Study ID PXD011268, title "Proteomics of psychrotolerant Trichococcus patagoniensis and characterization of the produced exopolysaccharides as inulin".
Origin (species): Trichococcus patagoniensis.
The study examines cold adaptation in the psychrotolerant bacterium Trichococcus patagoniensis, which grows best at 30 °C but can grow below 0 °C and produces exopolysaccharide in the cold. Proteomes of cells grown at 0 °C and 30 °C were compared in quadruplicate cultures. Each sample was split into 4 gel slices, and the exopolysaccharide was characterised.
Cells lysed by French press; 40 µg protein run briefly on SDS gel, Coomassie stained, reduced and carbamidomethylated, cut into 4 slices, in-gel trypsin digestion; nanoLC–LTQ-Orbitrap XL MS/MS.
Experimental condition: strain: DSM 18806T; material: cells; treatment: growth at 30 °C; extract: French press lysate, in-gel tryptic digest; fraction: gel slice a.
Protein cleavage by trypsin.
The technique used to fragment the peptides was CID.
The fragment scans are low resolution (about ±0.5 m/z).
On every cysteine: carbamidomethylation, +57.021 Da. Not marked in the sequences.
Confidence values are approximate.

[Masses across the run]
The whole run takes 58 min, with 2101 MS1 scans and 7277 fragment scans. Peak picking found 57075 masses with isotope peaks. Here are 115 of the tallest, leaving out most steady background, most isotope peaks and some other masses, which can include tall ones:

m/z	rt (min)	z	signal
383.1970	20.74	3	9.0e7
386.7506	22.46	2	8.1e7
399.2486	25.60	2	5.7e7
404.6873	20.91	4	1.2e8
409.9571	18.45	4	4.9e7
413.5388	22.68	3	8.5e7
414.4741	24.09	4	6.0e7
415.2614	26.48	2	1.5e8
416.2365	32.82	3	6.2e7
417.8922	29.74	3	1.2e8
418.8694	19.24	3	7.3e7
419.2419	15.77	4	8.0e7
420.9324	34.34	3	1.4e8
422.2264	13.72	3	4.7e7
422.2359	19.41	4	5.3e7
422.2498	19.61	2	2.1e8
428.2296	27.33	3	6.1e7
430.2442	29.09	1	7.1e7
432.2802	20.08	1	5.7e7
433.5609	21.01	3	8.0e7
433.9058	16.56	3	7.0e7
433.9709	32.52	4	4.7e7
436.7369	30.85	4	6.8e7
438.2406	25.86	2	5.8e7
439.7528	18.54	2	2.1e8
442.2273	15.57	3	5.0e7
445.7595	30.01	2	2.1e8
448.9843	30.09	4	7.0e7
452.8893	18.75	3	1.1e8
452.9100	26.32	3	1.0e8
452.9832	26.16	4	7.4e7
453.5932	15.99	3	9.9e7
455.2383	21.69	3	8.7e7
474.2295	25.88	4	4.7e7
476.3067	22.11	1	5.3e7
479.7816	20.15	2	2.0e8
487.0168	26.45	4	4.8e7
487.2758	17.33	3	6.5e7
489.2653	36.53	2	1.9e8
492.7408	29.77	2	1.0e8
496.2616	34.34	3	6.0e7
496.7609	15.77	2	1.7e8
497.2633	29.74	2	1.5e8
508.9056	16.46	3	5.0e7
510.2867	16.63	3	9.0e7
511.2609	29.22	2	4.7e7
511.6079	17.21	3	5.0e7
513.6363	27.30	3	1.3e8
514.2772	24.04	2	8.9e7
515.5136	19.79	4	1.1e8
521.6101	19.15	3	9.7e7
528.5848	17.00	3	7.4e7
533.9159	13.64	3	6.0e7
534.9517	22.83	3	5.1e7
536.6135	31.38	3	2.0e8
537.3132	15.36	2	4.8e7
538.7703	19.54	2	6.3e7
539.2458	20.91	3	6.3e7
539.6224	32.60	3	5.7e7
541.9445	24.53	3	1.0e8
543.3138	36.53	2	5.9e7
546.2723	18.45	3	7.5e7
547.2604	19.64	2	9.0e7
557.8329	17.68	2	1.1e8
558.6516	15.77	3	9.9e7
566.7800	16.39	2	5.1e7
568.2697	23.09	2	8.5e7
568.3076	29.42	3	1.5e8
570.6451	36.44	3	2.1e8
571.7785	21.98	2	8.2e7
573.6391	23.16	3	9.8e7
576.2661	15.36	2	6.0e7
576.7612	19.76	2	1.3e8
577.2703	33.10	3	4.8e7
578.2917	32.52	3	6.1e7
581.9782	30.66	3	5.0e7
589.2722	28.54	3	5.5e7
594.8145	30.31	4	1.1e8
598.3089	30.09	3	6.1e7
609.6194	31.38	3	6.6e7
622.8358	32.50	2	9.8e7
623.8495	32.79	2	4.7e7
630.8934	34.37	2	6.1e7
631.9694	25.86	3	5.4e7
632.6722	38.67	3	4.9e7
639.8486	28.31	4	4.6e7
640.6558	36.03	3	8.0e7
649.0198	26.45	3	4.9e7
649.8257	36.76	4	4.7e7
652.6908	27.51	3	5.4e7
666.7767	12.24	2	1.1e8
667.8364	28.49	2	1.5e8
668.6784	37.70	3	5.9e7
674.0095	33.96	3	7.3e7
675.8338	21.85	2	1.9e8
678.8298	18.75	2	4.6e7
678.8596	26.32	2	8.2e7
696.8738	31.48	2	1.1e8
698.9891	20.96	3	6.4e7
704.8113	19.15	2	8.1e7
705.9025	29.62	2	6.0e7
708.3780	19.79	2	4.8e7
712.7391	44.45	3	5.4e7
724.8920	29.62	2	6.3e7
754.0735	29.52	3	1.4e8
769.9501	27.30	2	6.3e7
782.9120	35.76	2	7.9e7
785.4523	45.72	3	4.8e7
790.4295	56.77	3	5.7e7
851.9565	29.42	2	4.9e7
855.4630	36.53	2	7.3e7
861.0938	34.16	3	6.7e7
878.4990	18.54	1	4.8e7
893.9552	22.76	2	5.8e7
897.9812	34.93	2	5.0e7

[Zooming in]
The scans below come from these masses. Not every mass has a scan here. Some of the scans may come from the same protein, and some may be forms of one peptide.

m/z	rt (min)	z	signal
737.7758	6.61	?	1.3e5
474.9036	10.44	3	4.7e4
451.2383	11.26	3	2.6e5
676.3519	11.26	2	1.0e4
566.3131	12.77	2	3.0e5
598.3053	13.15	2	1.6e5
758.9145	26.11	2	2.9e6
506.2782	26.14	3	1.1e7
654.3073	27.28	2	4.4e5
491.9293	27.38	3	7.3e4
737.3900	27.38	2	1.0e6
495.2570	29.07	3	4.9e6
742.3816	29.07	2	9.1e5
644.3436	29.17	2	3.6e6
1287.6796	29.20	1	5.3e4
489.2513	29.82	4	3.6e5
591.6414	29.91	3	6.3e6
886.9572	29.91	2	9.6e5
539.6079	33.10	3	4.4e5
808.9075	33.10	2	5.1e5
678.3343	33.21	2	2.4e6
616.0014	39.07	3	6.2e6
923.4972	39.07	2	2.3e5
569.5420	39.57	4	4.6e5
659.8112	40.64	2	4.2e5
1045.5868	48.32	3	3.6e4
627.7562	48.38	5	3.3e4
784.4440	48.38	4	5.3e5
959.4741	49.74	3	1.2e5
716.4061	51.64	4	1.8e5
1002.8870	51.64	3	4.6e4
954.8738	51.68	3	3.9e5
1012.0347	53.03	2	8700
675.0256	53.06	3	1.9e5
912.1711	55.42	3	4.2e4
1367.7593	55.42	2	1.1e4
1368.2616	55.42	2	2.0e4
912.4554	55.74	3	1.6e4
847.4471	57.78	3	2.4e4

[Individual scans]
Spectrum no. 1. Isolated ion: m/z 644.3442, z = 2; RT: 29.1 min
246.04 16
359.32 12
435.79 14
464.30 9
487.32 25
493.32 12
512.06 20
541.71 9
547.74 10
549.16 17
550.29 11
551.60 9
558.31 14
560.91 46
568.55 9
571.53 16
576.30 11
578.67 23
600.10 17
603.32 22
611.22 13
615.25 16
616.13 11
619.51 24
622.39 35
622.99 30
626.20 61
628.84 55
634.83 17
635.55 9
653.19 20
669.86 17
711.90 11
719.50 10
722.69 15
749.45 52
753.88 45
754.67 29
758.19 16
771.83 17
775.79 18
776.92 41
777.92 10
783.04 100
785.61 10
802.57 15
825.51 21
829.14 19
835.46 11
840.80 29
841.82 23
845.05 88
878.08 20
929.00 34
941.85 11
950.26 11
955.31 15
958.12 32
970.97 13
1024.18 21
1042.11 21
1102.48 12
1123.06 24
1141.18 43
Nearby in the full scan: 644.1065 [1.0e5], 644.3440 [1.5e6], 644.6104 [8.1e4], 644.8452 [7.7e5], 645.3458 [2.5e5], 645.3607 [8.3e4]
Assignments:
246.04,y2
758.19,y7
845.05,y8
958.12,y9
929.00,b9
1042.11,b10
1141.18,b11
711.90,b7-H2O
783.04,b8-H2O
1024.18,b10-H2O
Possible sequences:
#1 EAELSEAAQLVK (almost certain, 99%)
Protein: Alanine--tRNA ligase (alaS, A0A2T5IR94)

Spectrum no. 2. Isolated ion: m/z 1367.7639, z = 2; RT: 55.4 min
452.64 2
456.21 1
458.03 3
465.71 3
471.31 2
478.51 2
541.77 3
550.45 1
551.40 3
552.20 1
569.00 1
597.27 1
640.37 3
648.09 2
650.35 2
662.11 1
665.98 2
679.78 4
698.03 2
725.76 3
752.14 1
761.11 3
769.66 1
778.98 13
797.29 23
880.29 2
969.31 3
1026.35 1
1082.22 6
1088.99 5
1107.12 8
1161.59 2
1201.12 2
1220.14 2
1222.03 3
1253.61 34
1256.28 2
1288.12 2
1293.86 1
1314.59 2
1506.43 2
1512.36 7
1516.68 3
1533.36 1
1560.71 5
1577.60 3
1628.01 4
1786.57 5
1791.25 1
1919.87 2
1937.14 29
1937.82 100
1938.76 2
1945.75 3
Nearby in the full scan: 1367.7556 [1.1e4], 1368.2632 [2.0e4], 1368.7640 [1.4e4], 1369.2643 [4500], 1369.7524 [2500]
Assignments:
1314.59,y12
1937.82,y18
969.31,y18^2+
1253.61,y24^2+
797.29,b8
1107.12,b11
1945.75,b18
778.98,b8-H2O
1516.68,b15-NH3
1938.76,y18 isotope
Possible sequences:
#1 VEPSASLIPVNDPTLLWINSGVATLK (highly likely, 90%)
Protein: Alanine--tRNA ligase (alaS, A0A2T5IR94)

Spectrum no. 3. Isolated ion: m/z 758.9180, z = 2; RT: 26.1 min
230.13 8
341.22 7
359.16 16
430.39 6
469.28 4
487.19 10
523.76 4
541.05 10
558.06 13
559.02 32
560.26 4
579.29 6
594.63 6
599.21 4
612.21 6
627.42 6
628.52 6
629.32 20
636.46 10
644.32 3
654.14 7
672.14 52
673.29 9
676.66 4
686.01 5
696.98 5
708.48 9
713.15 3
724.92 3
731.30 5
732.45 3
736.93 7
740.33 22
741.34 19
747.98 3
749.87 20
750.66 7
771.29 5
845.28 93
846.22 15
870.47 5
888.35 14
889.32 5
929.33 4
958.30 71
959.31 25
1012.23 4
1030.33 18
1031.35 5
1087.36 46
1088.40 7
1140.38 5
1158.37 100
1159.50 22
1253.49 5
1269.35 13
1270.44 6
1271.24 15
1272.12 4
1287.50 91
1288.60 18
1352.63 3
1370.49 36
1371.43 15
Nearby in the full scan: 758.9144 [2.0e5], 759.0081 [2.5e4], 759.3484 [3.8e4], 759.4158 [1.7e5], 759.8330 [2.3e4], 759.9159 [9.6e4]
Against scan 1, this peptide measures about 229.15 Da heavier. Shared peaks include that scan's y8 and y9. Shifted by that mass: that scan's b10 to 1271.24 (b12 here), b11 to 1370.49 (b13 here).
Assignments:
359.16,y3
487.19,y4
558.06,y5
629.32,y6
845.28,y8
958.30,y9
1087.36,y10
1287.50,y12
708.48,y13^2+
230.13,b2
559.02,b5
672.14,b6
888.35,b8
1030.33,b10
1271.24,b12
636.46,b12^2+
1370.49,b13
469.28,y4-H2O
612.21,y6-NH3
740.33,y7-H2O
1269.35,y12-H2O
541.05,b5-H2O
654.14,b6-H2O
1012.23,b10-H2O
1253.49,b12-H2O
1352.63,b13-H2O
731.30,a7
1158.37,y11 or b11
749.87,prec-H2O^2+
673.29,b6 isotope
846.22,y8 isotope
889.32,b8 isotope
1031.35,b10 isotope
1088.40,y10 isotope
1272.12,b12 isotope
1288.60,y12 isotope
1371.43,b13 isotope
Possible sequences:
#1 TKEAELSEAAQLVK (almost certain, 99%)
Protein: Alanine--tRNA ligase (alaS, A0A2T5IR94)

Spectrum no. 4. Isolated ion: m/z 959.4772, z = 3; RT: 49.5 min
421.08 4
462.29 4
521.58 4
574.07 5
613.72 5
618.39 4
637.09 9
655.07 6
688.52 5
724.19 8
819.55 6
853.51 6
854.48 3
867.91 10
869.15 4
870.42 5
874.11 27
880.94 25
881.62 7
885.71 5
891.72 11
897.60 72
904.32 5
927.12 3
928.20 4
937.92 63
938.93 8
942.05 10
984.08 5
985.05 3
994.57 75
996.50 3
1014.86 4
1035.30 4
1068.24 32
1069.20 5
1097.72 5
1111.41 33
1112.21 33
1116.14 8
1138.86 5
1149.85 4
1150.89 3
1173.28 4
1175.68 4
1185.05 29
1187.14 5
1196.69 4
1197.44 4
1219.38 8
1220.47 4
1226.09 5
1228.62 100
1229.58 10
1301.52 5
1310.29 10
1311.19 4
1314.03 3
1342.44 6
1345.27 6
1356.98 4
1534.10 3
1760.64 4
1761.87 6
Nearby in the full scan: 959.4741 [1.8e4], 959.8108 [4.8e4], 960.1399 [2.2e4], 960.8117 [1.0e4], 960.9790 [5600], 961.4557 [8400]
Assignments:
880.94,y16^2+
937.92,y17^2+
994.57,y18^2+
1068.24,y19^2+
1111.41,y20^2+
1185.05,y21^2+
1228.62,y22^2+
1310.29,y23^2+
874.11,y23^3+
897.60,y24^3+
421.08,b4
1342.44,b12
867.91,y23-H2O^3+
891.72,y24-H2O^3+
637.09,b6-H2O
Possible sequences:
#1 SVAYSM(ox)SFLNPEATLVDEDINKAFAK (highly likely, 90%)
Protein: Phenylalanine--tRNA ligase beta subunit (pheT, A0A2T5IKM8)

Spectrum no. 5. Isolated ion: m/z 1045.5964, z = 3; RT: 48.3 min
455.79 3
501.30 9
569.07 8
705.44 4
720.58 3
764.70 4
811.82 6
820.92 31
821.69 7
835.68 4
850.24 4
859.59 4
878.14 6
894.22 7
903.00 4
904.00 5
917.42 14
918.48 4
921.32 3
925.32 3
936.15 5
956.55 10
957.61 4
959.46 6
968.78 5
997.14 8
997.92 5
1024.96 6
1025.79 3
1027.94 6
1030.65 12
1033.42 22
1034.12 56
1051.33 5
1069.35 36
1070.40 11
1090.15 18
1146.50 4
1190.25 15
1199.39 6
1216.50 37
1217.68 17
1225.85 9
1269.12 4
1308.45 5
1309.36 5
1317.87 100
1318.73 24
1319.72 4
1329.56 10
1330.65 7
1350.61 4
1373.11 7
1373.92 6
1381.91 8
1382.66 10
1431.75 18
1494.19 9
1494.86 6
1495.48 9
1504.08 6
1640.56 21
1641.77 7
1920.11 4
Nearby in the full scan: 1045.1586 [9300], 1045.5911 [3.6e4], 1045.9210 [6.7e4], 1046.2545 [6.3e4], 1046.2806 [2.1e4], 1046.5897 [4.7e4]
Assignments:
917.42,y9
1030.65,y10
1216.50,y11
1329.56,y12
1640.56,y15
820.92,y15^2+
1033.42,y19^2+
1090.15,y20^2+
1146.50,y21^2+
1190.25,y22^2+
1225.85,y23^2+
1269.12,y24^2+
1317.87,y25^2+
1382.66,y26^2+
1431.75,y27^2+
501.30,b5
956.55,b10
1069.35,b11
997.14,b29^3+
1373.11,y26-H2O^2+
918.48,y9 isotope
957.61,b10 isotope
1070.40,b11 isotope
1217.68,y11 isotope
1330.65,y12 isotope
Possible sequences:
#1 GSKVEPSASLIPVNDPTLLWINSGVATLKK (almost certain, 99%)
Protein: Alanine--tRNA ligase (alaS, A0A2T5IR94)

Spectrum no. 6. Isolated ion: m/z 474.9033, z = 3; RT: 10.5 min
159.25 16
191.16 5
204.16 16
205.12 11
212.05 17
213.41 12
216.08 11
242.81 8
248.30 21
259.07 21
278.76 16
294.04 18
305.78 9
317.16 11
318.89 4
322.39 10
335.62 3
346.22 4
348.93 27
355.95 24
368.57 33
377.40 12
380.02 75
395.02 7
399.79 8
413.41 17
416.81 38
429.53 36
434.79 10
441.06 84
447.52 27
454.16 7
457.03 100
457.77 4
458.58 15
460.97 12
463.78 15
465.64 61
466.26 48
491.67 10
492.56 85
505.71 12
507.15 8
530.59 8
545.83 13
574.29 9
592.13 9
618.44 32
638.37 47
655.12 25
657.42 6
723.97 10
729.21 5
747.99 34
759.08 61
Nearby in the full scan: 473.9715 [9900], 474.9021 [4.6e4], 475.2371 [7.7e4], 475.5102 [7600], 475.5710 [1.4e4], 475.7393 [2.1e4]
Assignments: nothing assigned
Possible sequences: not identified

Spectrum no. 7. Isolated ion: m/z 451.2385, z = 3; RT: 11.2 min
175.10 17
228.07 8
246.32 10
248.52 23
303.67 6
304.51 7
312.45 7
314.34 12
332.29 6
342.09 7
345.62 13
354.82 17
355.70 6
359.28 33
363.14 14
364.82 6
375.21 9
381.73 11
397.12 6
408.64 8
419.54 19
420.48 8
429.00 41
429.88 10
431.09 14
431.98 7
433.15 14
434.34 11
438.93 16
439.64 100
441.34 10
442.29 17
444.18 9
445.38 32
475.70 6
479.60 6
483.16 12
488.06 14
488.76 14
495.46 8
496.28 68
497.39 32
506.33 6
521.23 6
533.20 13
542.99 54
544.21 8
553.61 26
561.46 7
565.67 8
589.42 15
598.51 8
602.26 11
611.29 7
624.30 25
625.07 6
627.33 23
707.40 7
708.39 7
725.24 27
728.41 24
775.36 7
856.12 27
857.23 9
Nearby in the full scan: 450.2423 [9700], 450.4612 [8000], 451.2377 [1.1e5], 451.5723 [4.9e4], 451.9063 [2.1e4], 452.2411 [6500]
Assignments:
175.10,y1
246.32,y2
359.28,y3
627.33,y5
314.34,y5^2+
728.41,y6
364.82,y6^2+
598.51,y11^2+
228.07,b2
624.30,b6
725.24,b7
363.14,b7^2+
707.40,b7-H2O
248.52,b5^2+ or y4^2+
429.00,y7^2+ or b8^2+
496.28,y4 or b5
553.61,b10^2+ or y10-H2O^2+
589.42,b11^2+ or y11-H2O^2+
445.38,prec-H2O^3+
Possible sequences:
#1 RAPNGQTMHIAR (almost certain, 99%)
Protein: Alanine--tRNA ligase (alaS, A0A2T5IR94)

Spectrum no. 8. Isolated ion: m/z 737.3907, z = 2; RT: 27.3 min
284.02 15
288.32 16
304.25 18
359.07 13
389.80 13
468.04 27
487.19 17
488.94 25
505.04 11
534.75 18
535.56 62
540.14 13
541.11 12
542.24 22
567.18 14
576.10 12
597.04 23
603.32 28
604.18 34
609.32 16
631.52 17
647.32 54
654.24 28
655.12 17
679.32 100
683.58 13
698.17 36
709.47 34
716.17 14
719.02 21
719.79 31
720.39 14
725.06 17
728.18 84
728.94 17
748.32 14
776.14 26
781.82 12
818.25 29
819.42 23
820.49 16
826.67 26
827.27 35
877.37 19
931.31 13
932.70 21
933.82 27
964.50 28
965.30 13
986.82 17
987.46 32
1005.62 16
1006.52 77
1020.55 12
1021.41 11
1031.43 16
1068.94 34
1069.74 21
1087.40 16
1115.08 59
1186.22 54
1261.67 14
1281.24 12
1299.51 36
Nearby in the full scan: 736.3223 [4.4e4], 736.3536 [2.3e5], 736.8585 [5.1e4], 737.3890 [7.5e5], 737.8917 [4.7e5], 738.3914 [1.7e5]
Assignments:
359.07,y3
487.19,y5
647.32,y6
776.14,y7
877.37,y8
1006.52,y9
1261.67,y12
284.02,b3
468.04,b5
597.04,b6
698.17,b7
827.27,b8
987.46,b9
1186.22,b12
1299.51,b13
728.18,prec-H2O^2+
Possible sequences:
#1 LVAALETECGAAIR (almost certain, 99%)
Protein: Phenylalanine--tRNA ligase beta subunit (pheT, A0A2T5IKM8)

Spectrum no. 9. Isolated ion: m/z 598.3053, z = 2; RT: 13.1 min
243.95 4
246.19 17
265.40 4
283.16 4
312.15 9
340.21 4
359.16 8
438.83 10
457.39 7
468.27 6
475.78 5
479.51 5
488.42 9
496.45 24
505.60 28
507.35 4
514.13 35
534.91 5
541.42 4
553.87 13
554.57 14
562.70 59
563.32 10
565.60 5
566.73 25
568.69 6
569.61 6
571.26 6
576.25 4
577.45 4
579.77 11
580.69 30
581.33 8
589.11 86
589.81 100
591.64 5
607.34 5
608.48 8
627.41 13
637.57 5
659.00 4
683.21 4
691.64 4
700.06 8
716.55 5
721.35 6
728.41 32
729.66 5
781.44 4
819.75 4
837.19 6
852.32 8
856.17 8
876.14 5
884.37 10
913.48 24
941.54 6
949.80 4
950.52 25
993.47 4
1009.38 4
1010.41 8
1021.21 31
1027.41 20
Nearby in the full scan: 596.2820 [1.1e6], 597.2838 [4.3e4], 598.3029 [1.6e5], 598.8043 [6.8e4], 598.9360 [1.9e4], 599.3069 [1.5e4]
Relative to scan 7, this peptide measures about 156.10 Da lighter. Recurring here: that scan's y2, y3, y5 and y6. Moved by the same mass: that scan's b6 to 468.27 (b5 here).
Assignments:
246.19,y2
359.16,y3
496.45,y4
627.41,y5
728.41,y6
913.48,y8
457.39,y8^2+
1027.41,y9
514.13,y9^2+
562.70,y10^2+
283.16,b3
340.21,b4
468.27,b5
950.52,b9
1021.21,b10
1010.41,y9-NH3
553.87,y10-H2O^2+
683.21,b7-NH3
312.15,a4
993.47,a10
589.11,prec-H2O^2+
Possible sequences:
#1 APNGQTMHIAR (almost certain, 99%)
Protein: Alanine--tRNA ligase (alaS, A0A2T5IR94)

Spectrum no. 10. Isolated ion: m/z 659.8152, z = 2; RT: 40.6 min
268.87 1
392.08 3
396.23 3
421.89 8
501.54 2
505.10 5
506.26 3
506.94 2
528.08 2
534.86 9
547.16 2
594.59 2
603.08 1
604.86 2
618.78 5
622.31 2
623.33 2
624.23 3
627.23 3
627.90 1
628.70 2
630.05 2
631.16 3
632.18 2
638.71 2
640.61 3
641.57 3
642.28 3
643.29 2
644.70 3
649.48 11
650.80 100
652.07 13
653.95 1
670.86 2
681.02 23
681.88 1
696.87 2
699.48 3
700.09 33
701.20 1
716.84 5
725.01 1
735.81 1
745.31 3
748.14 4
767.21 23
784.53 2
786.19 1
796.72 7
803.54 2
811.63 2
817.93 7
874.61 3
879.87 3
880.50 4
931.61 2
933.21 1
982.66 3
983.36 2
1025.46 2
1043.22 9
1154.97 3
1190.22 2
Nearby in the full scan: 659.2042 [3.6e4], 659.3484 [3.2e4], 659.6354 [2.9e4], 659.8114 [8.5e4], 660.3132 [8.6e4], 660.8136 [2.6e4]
Assignments:
505.10,y4
652.07,y5
767.21,y6
880.50,y7
1043.22,y8
1025.46,y8-H2O
421.89,b3-NH3
534.86,b4-NH3
983.36,b7-NH3
650.80,prec-H2O^2+
Possible sequences:
#1 QM(ox)YLDFWATK (almost certain, 99%)
Protein: Alanine--tRNA ligase (alaS, A0A2T5IR94)

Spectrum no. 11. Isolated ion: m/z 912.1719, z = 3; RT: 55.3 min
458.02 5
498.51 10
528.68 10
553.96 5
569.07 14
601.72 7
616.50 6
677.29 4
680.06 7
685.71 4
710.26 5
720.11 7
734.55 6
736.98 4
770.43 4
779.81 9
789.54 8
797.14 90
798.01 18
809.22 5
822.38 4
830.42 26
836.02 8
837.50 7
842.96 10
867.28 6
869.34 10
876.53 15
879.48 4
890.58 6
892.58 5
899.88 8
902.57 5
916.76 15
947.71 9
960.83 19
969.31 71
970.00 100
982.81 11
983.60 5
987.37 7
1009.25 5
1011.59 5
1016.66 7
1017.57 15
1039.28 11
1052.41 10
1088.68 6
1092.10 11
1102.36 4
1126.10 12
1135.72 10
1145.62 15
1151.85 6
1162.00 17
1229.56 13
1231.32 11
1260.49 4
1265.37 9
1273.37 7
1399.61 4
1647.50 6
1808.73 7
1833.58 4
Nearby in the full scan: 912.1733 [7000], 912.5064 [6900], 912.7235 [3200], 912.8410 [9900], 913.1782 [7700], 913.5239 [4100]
Assignments:
789.54,y8
902.57,y9
1088.68,y10
970.00,y18^2+
1126.10,y21^2+
1162.00,y22^2+
797.14,b8
916.76,b17^2+
876.53,b9-H2O
1017.57,y19-NH3^2+ or y19-H2O^2+
1229.56,b24-H2O^2+ or b24-NH3^2+
798.01,b8 isotope
Possible sequences:
#1 VEPSASLIPVNDPTLLWINSGVATLK (highly likely, 90%)
Protein: Alanine--tRNA ligase (alaS, A0A2T5IR94)

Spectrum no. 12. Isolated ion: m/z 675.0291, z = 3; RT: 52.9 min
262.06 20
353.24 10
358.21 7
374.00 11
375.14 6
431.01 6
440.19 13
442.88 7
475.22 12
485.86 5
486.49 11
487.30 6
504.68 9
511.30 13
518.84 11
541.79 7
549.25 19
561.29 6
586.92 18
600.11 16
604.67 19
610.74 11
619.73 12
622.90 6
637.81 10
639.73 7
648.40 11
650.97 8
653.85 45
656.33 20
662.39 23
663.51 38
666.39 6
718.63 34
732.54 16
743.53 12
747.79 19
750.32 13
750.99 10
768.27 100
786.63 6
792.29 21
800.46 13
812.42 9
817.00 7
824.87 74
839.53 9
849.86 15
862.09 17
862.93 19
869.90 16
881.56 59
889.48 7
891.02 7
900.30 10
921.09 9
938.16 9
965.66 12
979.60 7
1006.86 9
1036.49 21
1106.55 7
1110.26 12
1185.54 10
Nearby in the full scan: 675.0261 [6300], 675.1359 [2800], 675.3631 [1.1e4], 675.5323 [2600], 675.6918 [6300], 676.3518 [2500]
Assignments:
374.00,y3
750.32,y6
561.29,y10^2+
768.27,y14^2+
824.87,y15^2+
881.56,y16^2+
262.06,b2
718.63,b13^2+
358.21,b3-NH3
Possible sequences:
#1 M(ox)NLLSTLLDNAAYNVARK (almost certain, 99%)
Protein: Phenylalanine--tRNA ligase beta subunit (pheT, A0A2T5IKM8)

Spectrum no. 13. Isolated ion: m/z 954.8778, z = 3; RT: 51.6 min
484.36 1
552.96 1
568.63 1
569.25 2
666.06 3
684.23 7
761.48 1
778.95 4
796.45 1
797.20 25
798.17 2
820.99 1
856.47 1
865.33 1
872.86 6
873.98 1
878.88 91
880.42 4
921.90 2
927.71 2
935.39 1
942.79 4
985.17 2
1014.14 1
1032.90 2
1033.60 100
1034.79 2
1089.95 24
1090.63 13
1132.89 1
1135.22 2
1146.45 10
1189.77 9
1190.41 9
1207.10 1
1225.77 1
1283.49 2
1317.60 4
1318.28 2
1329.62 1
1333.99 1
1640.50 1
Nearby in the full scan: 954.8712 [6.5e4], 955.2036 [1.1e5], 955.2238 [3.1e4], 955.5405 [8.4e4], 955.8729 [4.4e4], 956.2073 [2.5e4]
Relative to scan 2, the neutral mass is about 128.10 Da heavier. Recurring here: scan 2's b8. Moved by the same mass, divided by the ion's charge: that scan's y18^2+ to 1033.60 (y19^2+ here), y24^2+ to 1317.60 (y25^2+ here).
Assignments:
1033.60,y19^2+
1089.95,y20^2+
1146.45,y21^2+
1190.41,y22^2+
1317.60,y25^2+
684.23,b7
797.20,b8
872.86,y25-H2O^3+
878.88,y16^2+ or y25^3+
798.17,b8 isotope
Possible sequences:
#1 VEPSASLIPVNDPTLLWINSGVATLKK (highly likely, 90%)
Protein: Alanine--tRNA ligase (alaS, A0A2T5IR94)

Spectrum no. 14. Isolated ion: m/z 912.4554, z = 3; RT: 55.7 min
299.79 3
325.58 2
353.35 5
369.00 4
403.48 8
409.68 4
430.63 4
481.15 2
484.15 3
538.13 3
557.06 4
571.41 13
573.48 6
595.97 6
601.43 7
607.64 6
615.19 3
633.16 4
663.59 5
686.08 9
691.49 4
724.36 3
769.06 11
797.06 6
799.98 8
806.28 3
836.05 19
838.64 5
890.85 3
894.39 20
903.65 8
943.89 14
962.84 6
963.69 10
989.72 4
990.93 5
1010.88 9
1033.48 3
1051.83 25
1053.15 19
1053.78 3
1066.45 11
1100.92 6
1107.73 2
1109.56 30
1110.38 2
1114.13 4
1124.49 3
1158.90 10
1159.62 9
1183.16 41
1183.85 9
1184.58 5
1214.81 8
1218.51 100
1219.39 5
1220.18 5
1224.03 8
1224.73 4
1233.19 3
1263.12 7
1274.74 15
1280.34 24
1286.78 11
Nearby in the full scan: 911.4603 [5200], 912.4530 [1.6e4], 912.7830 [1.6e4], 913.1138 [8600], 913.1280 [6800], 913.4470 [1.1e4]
Assignments:
1124.49,y9
1051.83,y17^2+
1183.16,y19^2+
1218.51,y20^2+
633.16,b5
686.08,y11-H2O^2+
Possible sequences:
#1 WLAFDPELLYVTYYPEDTDTKR (highly likely, 90%)
Protein: Alanine--tRNA ligase (alaS, A0A2T5IR94)

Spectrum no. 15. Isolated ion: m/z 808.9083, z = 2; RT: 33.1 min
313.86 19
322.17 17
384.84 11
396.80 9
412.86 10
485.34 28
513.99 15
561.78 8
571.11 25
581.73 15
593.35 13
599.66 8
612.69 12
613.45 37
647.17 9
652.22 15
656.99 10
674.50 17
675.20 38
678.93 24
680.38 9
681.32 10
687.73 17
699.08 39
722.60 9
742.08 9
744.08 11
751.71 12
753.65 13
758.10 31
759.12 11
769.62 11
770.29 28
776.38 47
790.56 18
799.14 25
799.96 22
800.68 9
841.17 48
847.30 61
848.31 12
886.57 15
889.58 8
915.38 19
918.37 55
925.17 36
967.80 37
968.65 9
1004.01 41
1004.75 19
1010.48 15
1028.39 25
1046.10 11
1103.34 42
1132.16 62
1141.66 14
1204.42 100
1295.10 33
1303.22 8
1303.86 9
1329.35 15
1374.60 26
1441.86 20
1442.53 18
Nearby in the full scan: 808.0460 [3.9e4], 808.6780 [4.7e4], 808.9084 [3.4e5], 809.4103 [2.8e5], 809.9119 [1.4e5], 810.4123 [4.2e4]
Assignments:
322.17,y2
485.34,y3
613.45,y4
776.38,y5
847.30,y6
918.37,y7
1103.34,y9
1204.42,y10
652.22,y11^2+
1374.60,y12
687.73,y12^2+
313.86,b3
513.99,b5
571.11,b6
699.08,b7
770.29,b8
841.17,b9
1442.53,b13
758.10,y5-H2O
681.32,b7-H2O
759.12,y5-H2O isotope
848.31,y6 isotope
Possible sequences:
#1 IEAVTGQAAYQYFR (almost certain, 99%)
Protein: Alanine--tRNA ligase (alaS, A0A2T5IR94)

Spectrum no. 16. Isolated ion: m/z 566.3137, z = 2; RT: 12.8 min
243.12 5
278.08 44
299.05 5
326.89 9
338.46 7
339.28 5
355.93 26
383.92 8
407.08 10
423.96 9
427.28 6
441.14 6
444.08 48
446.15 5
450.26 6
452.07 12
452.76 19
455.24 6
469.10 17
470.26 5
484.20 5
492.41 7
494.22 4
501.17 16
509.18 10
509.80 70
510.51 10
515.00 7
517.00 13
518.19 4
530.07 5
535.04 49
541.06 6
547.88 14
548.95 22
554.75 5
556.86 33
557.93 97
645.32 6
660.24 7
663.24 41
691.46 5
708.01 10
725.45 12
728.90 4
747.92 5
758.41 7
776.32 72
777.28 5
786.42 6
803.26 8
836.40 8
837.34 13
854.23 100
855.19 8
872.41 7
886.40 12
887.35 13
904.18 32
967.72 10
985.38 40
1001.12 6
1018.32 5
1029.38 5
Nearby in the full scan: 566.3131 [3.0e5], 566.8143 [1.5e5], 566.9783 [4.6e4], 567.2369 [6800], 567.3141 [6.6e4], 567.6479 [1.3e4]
Assignments:
278.08,y2
407.08,y3
535.04,y4
663.24,y5
776.32,y6
904.18,y7
452.76,y7^2+
1018.32,y8
509.80,y8^2+
355.93,b3
469.10,b4
725.45,b6
854.23,b7
985.38,b8
645.32,y5-H2O
758.41,y6-H2O
886.40,y7-H2O
887.35,y7-NH3
452.07,b4-NH3
836.40,b7-H2O
837.34,b7-NH3
441.14,a4
556.86,prec-H2O^2+
470.26,b4 isotope
777.28,y6 isotope
855.19,b7 isotope
Possible sequences:
#1 INQLKQEMK (almost certain, 99%)
Protein: Alanine--tRNA ligase (alaS, A0A2T5IR94)

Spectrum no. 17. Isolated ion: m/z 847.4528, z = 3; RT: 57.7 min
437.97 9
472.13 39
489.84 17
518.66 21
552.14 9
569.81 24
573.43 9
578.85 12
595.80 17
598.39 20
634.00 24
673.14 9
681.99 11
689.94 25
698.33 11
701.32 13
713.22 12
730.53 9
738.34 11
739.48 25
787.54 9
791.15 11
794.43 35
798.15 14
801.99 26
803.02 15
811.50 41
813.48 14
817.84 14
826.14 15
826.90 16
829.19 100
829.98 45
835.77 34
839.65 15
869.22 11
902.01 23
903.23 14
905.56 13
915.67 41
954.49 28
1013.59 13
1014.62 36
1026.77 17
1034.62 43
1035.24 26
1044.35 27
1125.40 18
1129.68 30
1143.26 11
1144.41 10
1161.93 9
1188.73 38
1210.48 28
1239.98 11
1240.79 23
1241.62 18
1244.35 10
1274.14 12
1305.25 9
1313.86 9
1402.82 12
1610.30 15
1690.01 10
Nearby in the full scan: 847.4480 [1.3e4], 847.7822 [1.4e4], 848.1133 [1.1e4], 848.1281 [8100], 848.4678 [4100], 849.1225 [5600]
Assignments:
472.13,y4
1014.62,y8
730.53,b6
598.39,b11^2+
634.00,b12^2+
1035.24,b18^2+
811.50,b7-H2O
1188.73,b21-H2O^2+
Possible sequences:
#1 LFLNELVPVVAAIM(ox)ESYYPEVK (highly likely, 90%)
Protein: Alanine--tRNA ligase (alaS, A0A2T5IR94)

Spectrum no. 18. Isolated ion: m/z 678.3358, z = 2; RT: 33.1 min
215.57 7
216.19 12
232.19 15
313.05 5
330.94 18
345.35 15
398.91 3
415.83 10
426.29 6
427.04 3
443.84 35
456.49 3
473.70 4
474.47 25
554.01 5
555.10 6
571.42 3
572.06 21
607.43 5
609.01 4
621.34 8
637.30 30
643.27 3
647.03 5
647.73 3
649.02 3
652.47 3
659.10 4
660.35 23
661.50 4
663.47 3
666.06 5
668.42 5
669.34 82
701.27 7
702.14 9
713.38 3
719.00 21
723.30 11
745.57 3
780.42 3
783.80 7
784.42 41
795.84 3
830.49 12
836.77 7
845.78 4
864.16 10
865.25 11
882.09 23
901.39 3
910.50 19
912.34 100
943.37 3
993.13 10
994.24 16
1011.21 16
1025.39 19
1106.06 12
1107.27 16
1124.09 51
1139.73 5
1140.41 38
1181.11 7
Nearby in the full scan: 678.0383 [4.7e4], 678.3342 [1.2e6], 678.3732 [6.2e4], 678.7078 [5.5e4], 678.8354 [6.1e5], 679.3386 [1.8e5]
Assignments:
232.19,y2
345.35,y3
637.30,y5
784.42,y6
912.34,y7
1025.39,y8
1140.41,y9
621.34,y10^2+
216.19,b2
330.94,b3
443.84,b4
572.06,b5
719.00,b6
882.09,b7
1011.21,b8
1124.09,b9
313.05,b3-H2O
554.01,b5-H2O
555.10,b5-NH3
701.27,b6-H2O
702.14,b6-NH3
864.16,b7-H2O
865.25,b7-NH3
993.13,b8-H2O
994.24,b8-NH3
1107.27,b9-NH3
669.34,prec-H2O^2+
Possible sequences:
#1 NTDIQFYEIGR (almost certain, 99%)
Protein: Phenylalanine--tRNA ligase beta subunit (pheT, A0A2T5IKM8)

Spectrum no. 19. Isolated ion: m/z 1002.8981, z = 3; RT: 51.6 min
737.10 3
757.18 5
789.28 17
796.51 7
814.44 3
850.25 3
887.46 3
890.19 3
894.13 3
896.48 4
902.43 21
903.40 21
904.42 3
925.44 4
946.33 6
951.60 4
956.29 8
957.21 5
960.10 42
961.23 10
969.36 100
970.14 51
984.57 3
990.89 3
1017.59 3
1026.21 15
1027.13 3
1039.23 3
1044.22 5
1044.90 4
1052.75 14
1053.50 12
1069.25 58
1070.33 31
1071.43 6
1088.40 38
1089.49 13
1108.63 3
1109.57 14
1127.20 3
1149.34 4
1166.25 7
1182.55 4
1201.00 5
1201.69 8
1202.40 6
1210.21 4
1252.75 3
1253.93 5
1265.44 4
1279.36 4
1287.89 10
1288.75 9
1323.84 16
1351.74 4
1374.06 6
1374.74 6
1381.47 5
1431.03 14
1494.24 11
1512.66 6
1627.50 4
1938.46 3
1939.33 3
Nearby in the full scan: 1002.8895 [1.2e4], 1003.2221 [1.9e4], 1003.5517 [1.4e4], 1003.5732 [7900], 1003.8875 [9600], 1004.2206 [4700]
Relative to scan 5, the neutral mass is about 128.09 Da lighter. Shared peaks include that scan's b10 and b11. Shifted by that mass, divided by the ion's charge: that scan's y9 to 789.28 (y8 here), y10 to 902.43 (y9 here), y11 to 1088.40 (y10 here), y15 to 1512.66 (y14 here), y19^2+ to 969.36 (y18^2+ here).
Assignments:
789.28,y8
902.43,y9
1088.40,y10
1512.66,y14
814.44,y15^2+
969.36,y18^2+
1026.21,y19^2+
956.29,b10
1069.25,b11
1265.44,b13
796.51,b16^2+
903.40,b18^2+
960.10,b19^2+
1052.75,b20^2+
1109.57,b21^2+
1210.21,b23^2+
1287.89,b25^2+
1323.84,b26^2+
1374.06,b27^2+
1431.03,b28^2+
957.21,b10 isotope
1070.33,b11 isotope
1089.49,y10 isotope
Possible sequences:
#1 GSKVEPSASLIPVNDPTLLWINSGVATLK (almost certain, 99%)
Protein: Alanine--tRNA ligase (alaS, A0A2T5IR94)

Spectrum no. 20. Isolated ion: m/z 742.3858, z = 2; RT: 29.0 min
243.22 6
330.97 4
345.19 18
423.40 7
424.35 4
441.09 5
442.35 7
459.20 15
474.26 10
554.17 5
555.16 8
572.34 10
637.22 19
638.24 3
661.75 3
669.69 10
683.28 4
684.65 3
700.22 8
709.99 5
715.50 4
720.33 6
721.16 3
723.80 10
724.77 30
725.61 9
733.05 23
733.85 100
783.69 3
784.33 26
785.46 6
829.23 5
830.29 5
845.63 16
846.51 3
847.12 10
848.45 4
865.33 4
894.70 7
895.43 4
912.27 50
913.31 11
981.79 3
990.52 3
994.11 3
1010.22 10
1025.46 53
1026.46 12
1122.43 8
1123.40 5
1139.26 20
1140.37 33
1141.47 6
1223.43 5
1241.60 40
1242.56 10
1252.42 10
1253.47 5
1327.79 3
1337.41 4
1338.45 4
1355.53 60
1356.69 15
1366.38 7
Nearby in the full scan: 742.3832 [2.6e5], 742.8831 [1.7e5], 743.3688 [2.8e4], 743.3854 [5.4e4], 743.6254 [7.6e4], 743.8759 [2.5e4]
Against scan 18, this peptide measures about 128.10 Da heavier. Recurring here: scan 18's y3, y5, y6, y7, y8 and y9. Moved by the same mass: that scan's b3 to 459.20 (b4 here), b4 to 572.34 (b5 here), b5 to 700.22 (b6 here), b6 to 847.12 (b7 here), b7 to 1010.22 (b8 here).
Assignments:
345.19,y3
474.26,y4
637.22,y5
784.33,y6
912.27,y7
1025.46,y8
1140.37,y9
1241.60,y10
1355.53,y11
243.22,b2
459.20,b4
572.34,b5
700.22,b6
847.12,b7
1010.22,b8
1139.26,b9
1252.42,b10
895.43,y7-NH3
1223.43,y10-H2O
1337.41,y11-H2O
1338.45,y11-NH3
441.09,b4-H2O
554.17,b5-H2O
555.16,b5-NH3
683.28,b6-NH3
829.23,b7-H2O
733.05,prec-H2O^2+
638.24,y5 isotope
785.46,y6 isotope
913.31,y7 isotope
1026.46,y8 isotope
1141.47,y9 isotope
1242.56,y10 isotope
1253.47,b10 isotope
1356.69,y11 isotope
Possible sequences:
#1 KNTDIQFYEIGR (almost certain, 99%)
Protein: Phenylalanine--tRNA ligase beta subunit (pheT, A0A2T5IKM8)

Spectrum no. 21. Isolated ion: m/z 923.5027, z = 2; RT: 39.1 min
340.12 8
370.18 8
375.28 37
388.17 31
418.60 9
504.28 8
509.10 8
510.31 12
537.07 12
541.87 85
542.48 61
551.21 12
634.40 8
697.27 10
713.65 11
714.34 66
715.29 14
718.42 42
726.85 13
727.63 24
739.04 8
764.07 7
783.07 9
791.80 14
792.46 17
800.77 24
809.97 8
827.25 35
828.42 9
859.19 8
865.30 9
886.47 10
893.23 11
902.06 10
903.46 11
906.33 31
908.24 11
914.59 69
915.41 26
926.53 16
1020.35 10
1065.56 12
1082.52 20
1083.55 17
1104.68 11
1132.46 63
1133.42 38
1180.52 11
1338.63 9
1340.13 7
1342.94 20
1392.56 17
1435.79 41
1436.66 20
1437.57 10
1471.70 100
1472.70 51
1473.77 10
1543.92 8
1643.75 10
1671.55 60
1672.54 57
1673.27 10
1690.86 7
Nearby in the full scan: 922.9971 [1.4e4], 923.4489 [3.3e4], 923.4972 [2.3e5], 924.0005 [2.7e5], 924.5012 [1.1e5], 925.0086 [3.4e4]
Assignments:
375.28,y3
504.28,y4
714.34,y6
827.25,y7
926.53,y8
1082.52,y9
541.87,y9^2+
726.85,y13^2+
764.07,b7
510.31,b9^2+
1132.46,b10
1471.70,b13
1671.55,b15
697.27,y6-NH3
1065.56,y9-NH3
1180.52,y10-NH3
1338.63,y12-NH3
903.46,b8-NH3
1643.75,a15
914.59,prec-H2O^2+
715.29,y6 isotope
828.42,y7 isotope
1083.55,y9 isotope
1133.42,b10 isotope
1472.70,b13 isotope
1672.54,b15 isotope
Possible sequences:
#1 VFFPSADRVLPIEAER (almost certain, 99%)
Protein: Phenylalanine--tRNA ligase beta subunit (pheT, A0A2T5IKM8)

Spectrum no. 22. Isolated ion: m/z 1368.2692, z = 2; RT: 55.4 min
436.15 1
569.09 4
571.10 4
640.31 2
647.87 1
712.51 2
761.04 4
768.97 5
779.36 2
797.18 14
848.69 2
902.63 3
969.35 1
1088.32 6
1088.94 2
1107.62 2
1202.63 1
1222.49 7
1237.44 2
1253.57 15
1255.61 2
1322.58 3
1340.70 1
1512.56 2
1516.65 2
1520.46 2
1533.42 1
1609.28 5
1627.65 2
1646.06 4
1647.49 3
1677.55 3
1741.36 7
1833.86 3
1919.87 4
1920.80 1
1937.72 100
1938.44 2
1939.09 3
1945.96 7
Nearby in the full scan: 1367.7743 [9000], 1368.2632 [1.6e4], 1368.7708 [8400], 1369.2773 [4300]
Assignments:
1088.32,y10
1937.72,y18
1253.57,y24^2+
797.18,b8
1222.49,b12
1945.96,b18
1919.87,y18-H2O
1516.65,b15-NH3
Possible sequences:
#1 VEPSASLIPVNDPTLLWINSGVATLK isolated at M+1 (highly likely, 90%)
Protein: Alanine--tRNA ligase (alaS, A0A2T5IR94)

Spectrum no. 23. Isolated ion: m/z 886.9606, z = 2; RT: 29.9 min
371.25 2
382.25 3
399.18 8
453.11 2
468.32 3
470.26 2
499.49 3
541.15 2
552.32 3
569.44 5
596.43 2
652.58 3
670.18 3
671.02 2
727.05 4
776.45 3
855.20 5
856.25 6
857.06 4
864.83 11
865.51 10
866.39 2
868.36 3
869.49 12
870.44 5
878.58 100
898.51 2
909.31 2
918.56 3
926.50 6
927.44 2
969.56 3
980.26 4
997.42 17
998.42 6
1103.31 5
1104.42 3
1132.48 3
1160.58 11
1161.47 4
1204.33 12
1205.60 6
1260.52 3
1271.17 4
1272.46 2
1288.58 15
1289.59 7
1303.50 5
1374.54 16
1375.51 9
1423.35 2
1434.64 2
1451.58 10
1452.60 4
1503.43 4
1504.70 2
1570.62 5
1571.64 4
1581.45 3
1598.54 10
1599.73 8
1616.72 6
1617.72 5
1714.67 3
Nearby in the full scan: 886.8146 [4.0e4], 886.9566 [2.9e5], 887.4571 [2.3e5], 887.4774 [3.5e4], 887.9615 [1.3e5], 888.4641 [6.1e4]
Compared with scan 15, the neutral mass is about 156.10 Da heavier. The peaks in common include that scan's y5, y9, y10 and y12. Moved by the same mass: that scan's b3 to 470.26 (b4 here), b5 to 670.18 (b6 here), b7 to 855.20 (b8 here), b8 to 926.50 (b9 here), b9 to 997.42 (b10 here).
Assignments:
776.45,y5
1103.31,y9
1204.33,y10
1303.50,y11
1374.54,y12
1616.72,y14
399.18,b3
470.26,b4
670.18,b6
855.20,b8
926.50,b9
997.42,b10
1160.58,b11
1288.58,b12
1451.58,b13
1598.54,b14
382.25,b3-NH3
453.11,b4-NH3
909.31,b9-NH3
980.26,b10-NH3
1434.64,b13-NH3
371.25,a3
541.15,a5
1132.48,a11
1260.52,a12
927.44,b9 isotope
998.42,b10 isotope
1104.42,y9 isotope
1161.47,b11 isotope
1289.59,b12 isotope
1375.51,y12 isotope
1452.60,b13 isotope
1617.72,y14 isotope
Possible sequences:
#1 RIEAVTGQAAYQYFR (almost certain, 99%)
Protein: Alanine--tRNA ligase (alaS, A0A2T5IR94)

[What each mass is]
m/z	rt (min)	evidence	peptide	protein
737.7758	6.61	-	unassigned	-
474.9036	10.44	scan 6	unassigned	-
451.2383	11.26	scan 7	RAPNGQTMHIAR	alaS
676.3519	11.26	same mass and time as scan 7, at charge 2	RAPNGQTMHIAR	alaS
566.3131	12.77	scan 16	INQLKQEMK	alaS
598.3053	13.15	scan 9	APNGQTMHIAR	alaS
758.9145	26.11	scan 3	TKEAELSEAAQLVK	alaS
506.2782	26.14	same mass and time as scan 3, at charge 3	TKEAELSEAAQLVK	alaS
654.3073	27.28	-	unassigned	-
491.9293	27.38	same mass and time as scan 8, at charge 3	LVAALETECGAAIR	pheT
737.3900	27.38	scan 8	LVAALETECGAAIR	pheT
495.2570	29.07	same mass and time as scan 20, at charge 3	KNTDIQFYEIGR	pheT
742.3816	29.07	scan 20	KNTDIQFYEIGR	pheT
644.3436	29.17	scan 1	EAELSEAAQLVK	alaS
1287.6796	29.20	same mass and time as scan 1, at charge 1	EAELSEAAQLVK	alaS
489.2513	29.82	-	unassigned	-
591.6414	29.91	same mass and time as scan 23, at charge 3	RIEAVTGQAAYQYFR	alaS
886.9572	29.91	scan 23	RIEAVTGQAAYQYFR	alaS
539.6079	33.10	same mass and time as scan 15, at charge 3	IEAVTGQAAYQYFR	alaS
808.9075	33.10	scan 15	IEAVTGQAAYQYFR	alaS
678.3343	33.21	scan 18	NTDIQFYEIGR	pheT
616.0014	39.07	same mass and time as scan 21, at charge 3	VFFPSADRVLPIEAER	pheT
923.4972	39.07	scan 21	VFFPSADRVLPIEAER	pheT
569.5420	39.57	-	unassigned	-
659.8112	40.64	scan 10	QM(ox)YLDFWATK	alaS
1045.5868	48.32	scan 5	GSKVEPSASLIPVNDPTLLWINSGVATLKK	alaS
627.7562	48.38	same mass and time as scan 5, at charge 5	GSKVEPSASLIPVNDPTLLWINSGVATLKK	alaS
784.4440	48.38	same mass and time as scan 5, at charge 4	GSKVEPSASLIPVNDPTLLWINSGVATLKK	alaS
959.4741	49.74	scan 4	SVAYSM(ox)SFLNPEATLVDEDINKAFAK	pheT
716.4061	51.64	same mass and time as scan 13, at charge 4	VEPSASLIPVNDPTLLWINSGVATLKK	alaS
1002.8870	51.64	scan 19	GSKVEPSASLIPVNDPTLLWINSGVATLK	alaS
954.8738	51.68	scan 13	VEPSASLIPVNDPTLLWINSGVATLKK	alaS
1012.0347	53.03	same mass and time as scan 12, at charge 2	M(ox)NLLSTLLDNAAYNVARK	pheT
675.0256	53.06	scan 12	M(ox)NLLSTLLDNAAYNVARK	pheT
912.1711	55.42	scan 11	VEPSASLIPVNDPTLLWINSGVATLK	alaS
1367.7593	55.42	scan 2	VEPSASLIPVNDPTLLWINSGVATLK	alaS
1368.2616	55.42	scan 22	VEPSASLIPVNDPTLLWINSGVATLK isolated at M+1	alaS
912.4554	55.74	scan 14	WLAFDPELLYVTYYPEDTDTKR	alaS
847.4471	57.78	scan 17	LFLNELVPVVAAIM(ox)ESYYPEVK	alaS

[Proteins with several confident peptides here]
- Scans 1, 2, 3, 5, 7, 9, 10, 11, 13, 14, 15, 16, 17, 19, 22 and 23: 14 peptides of Alanine--tRNA ligase (alaS, A0A2T5IR94). These scans cover residues 11-50, 117-138, 325-346, 531-542, 699-727 and 738-746 of its 883 residues.
- Scans 4, 8, 12, 18, 20 and 21: 6 peptides of Phenylalanine--tRNA ligase beta subunit (pheT, A0A2T5IKM8). These scans cover residues 555-599 and 765-804 of its 804 residues.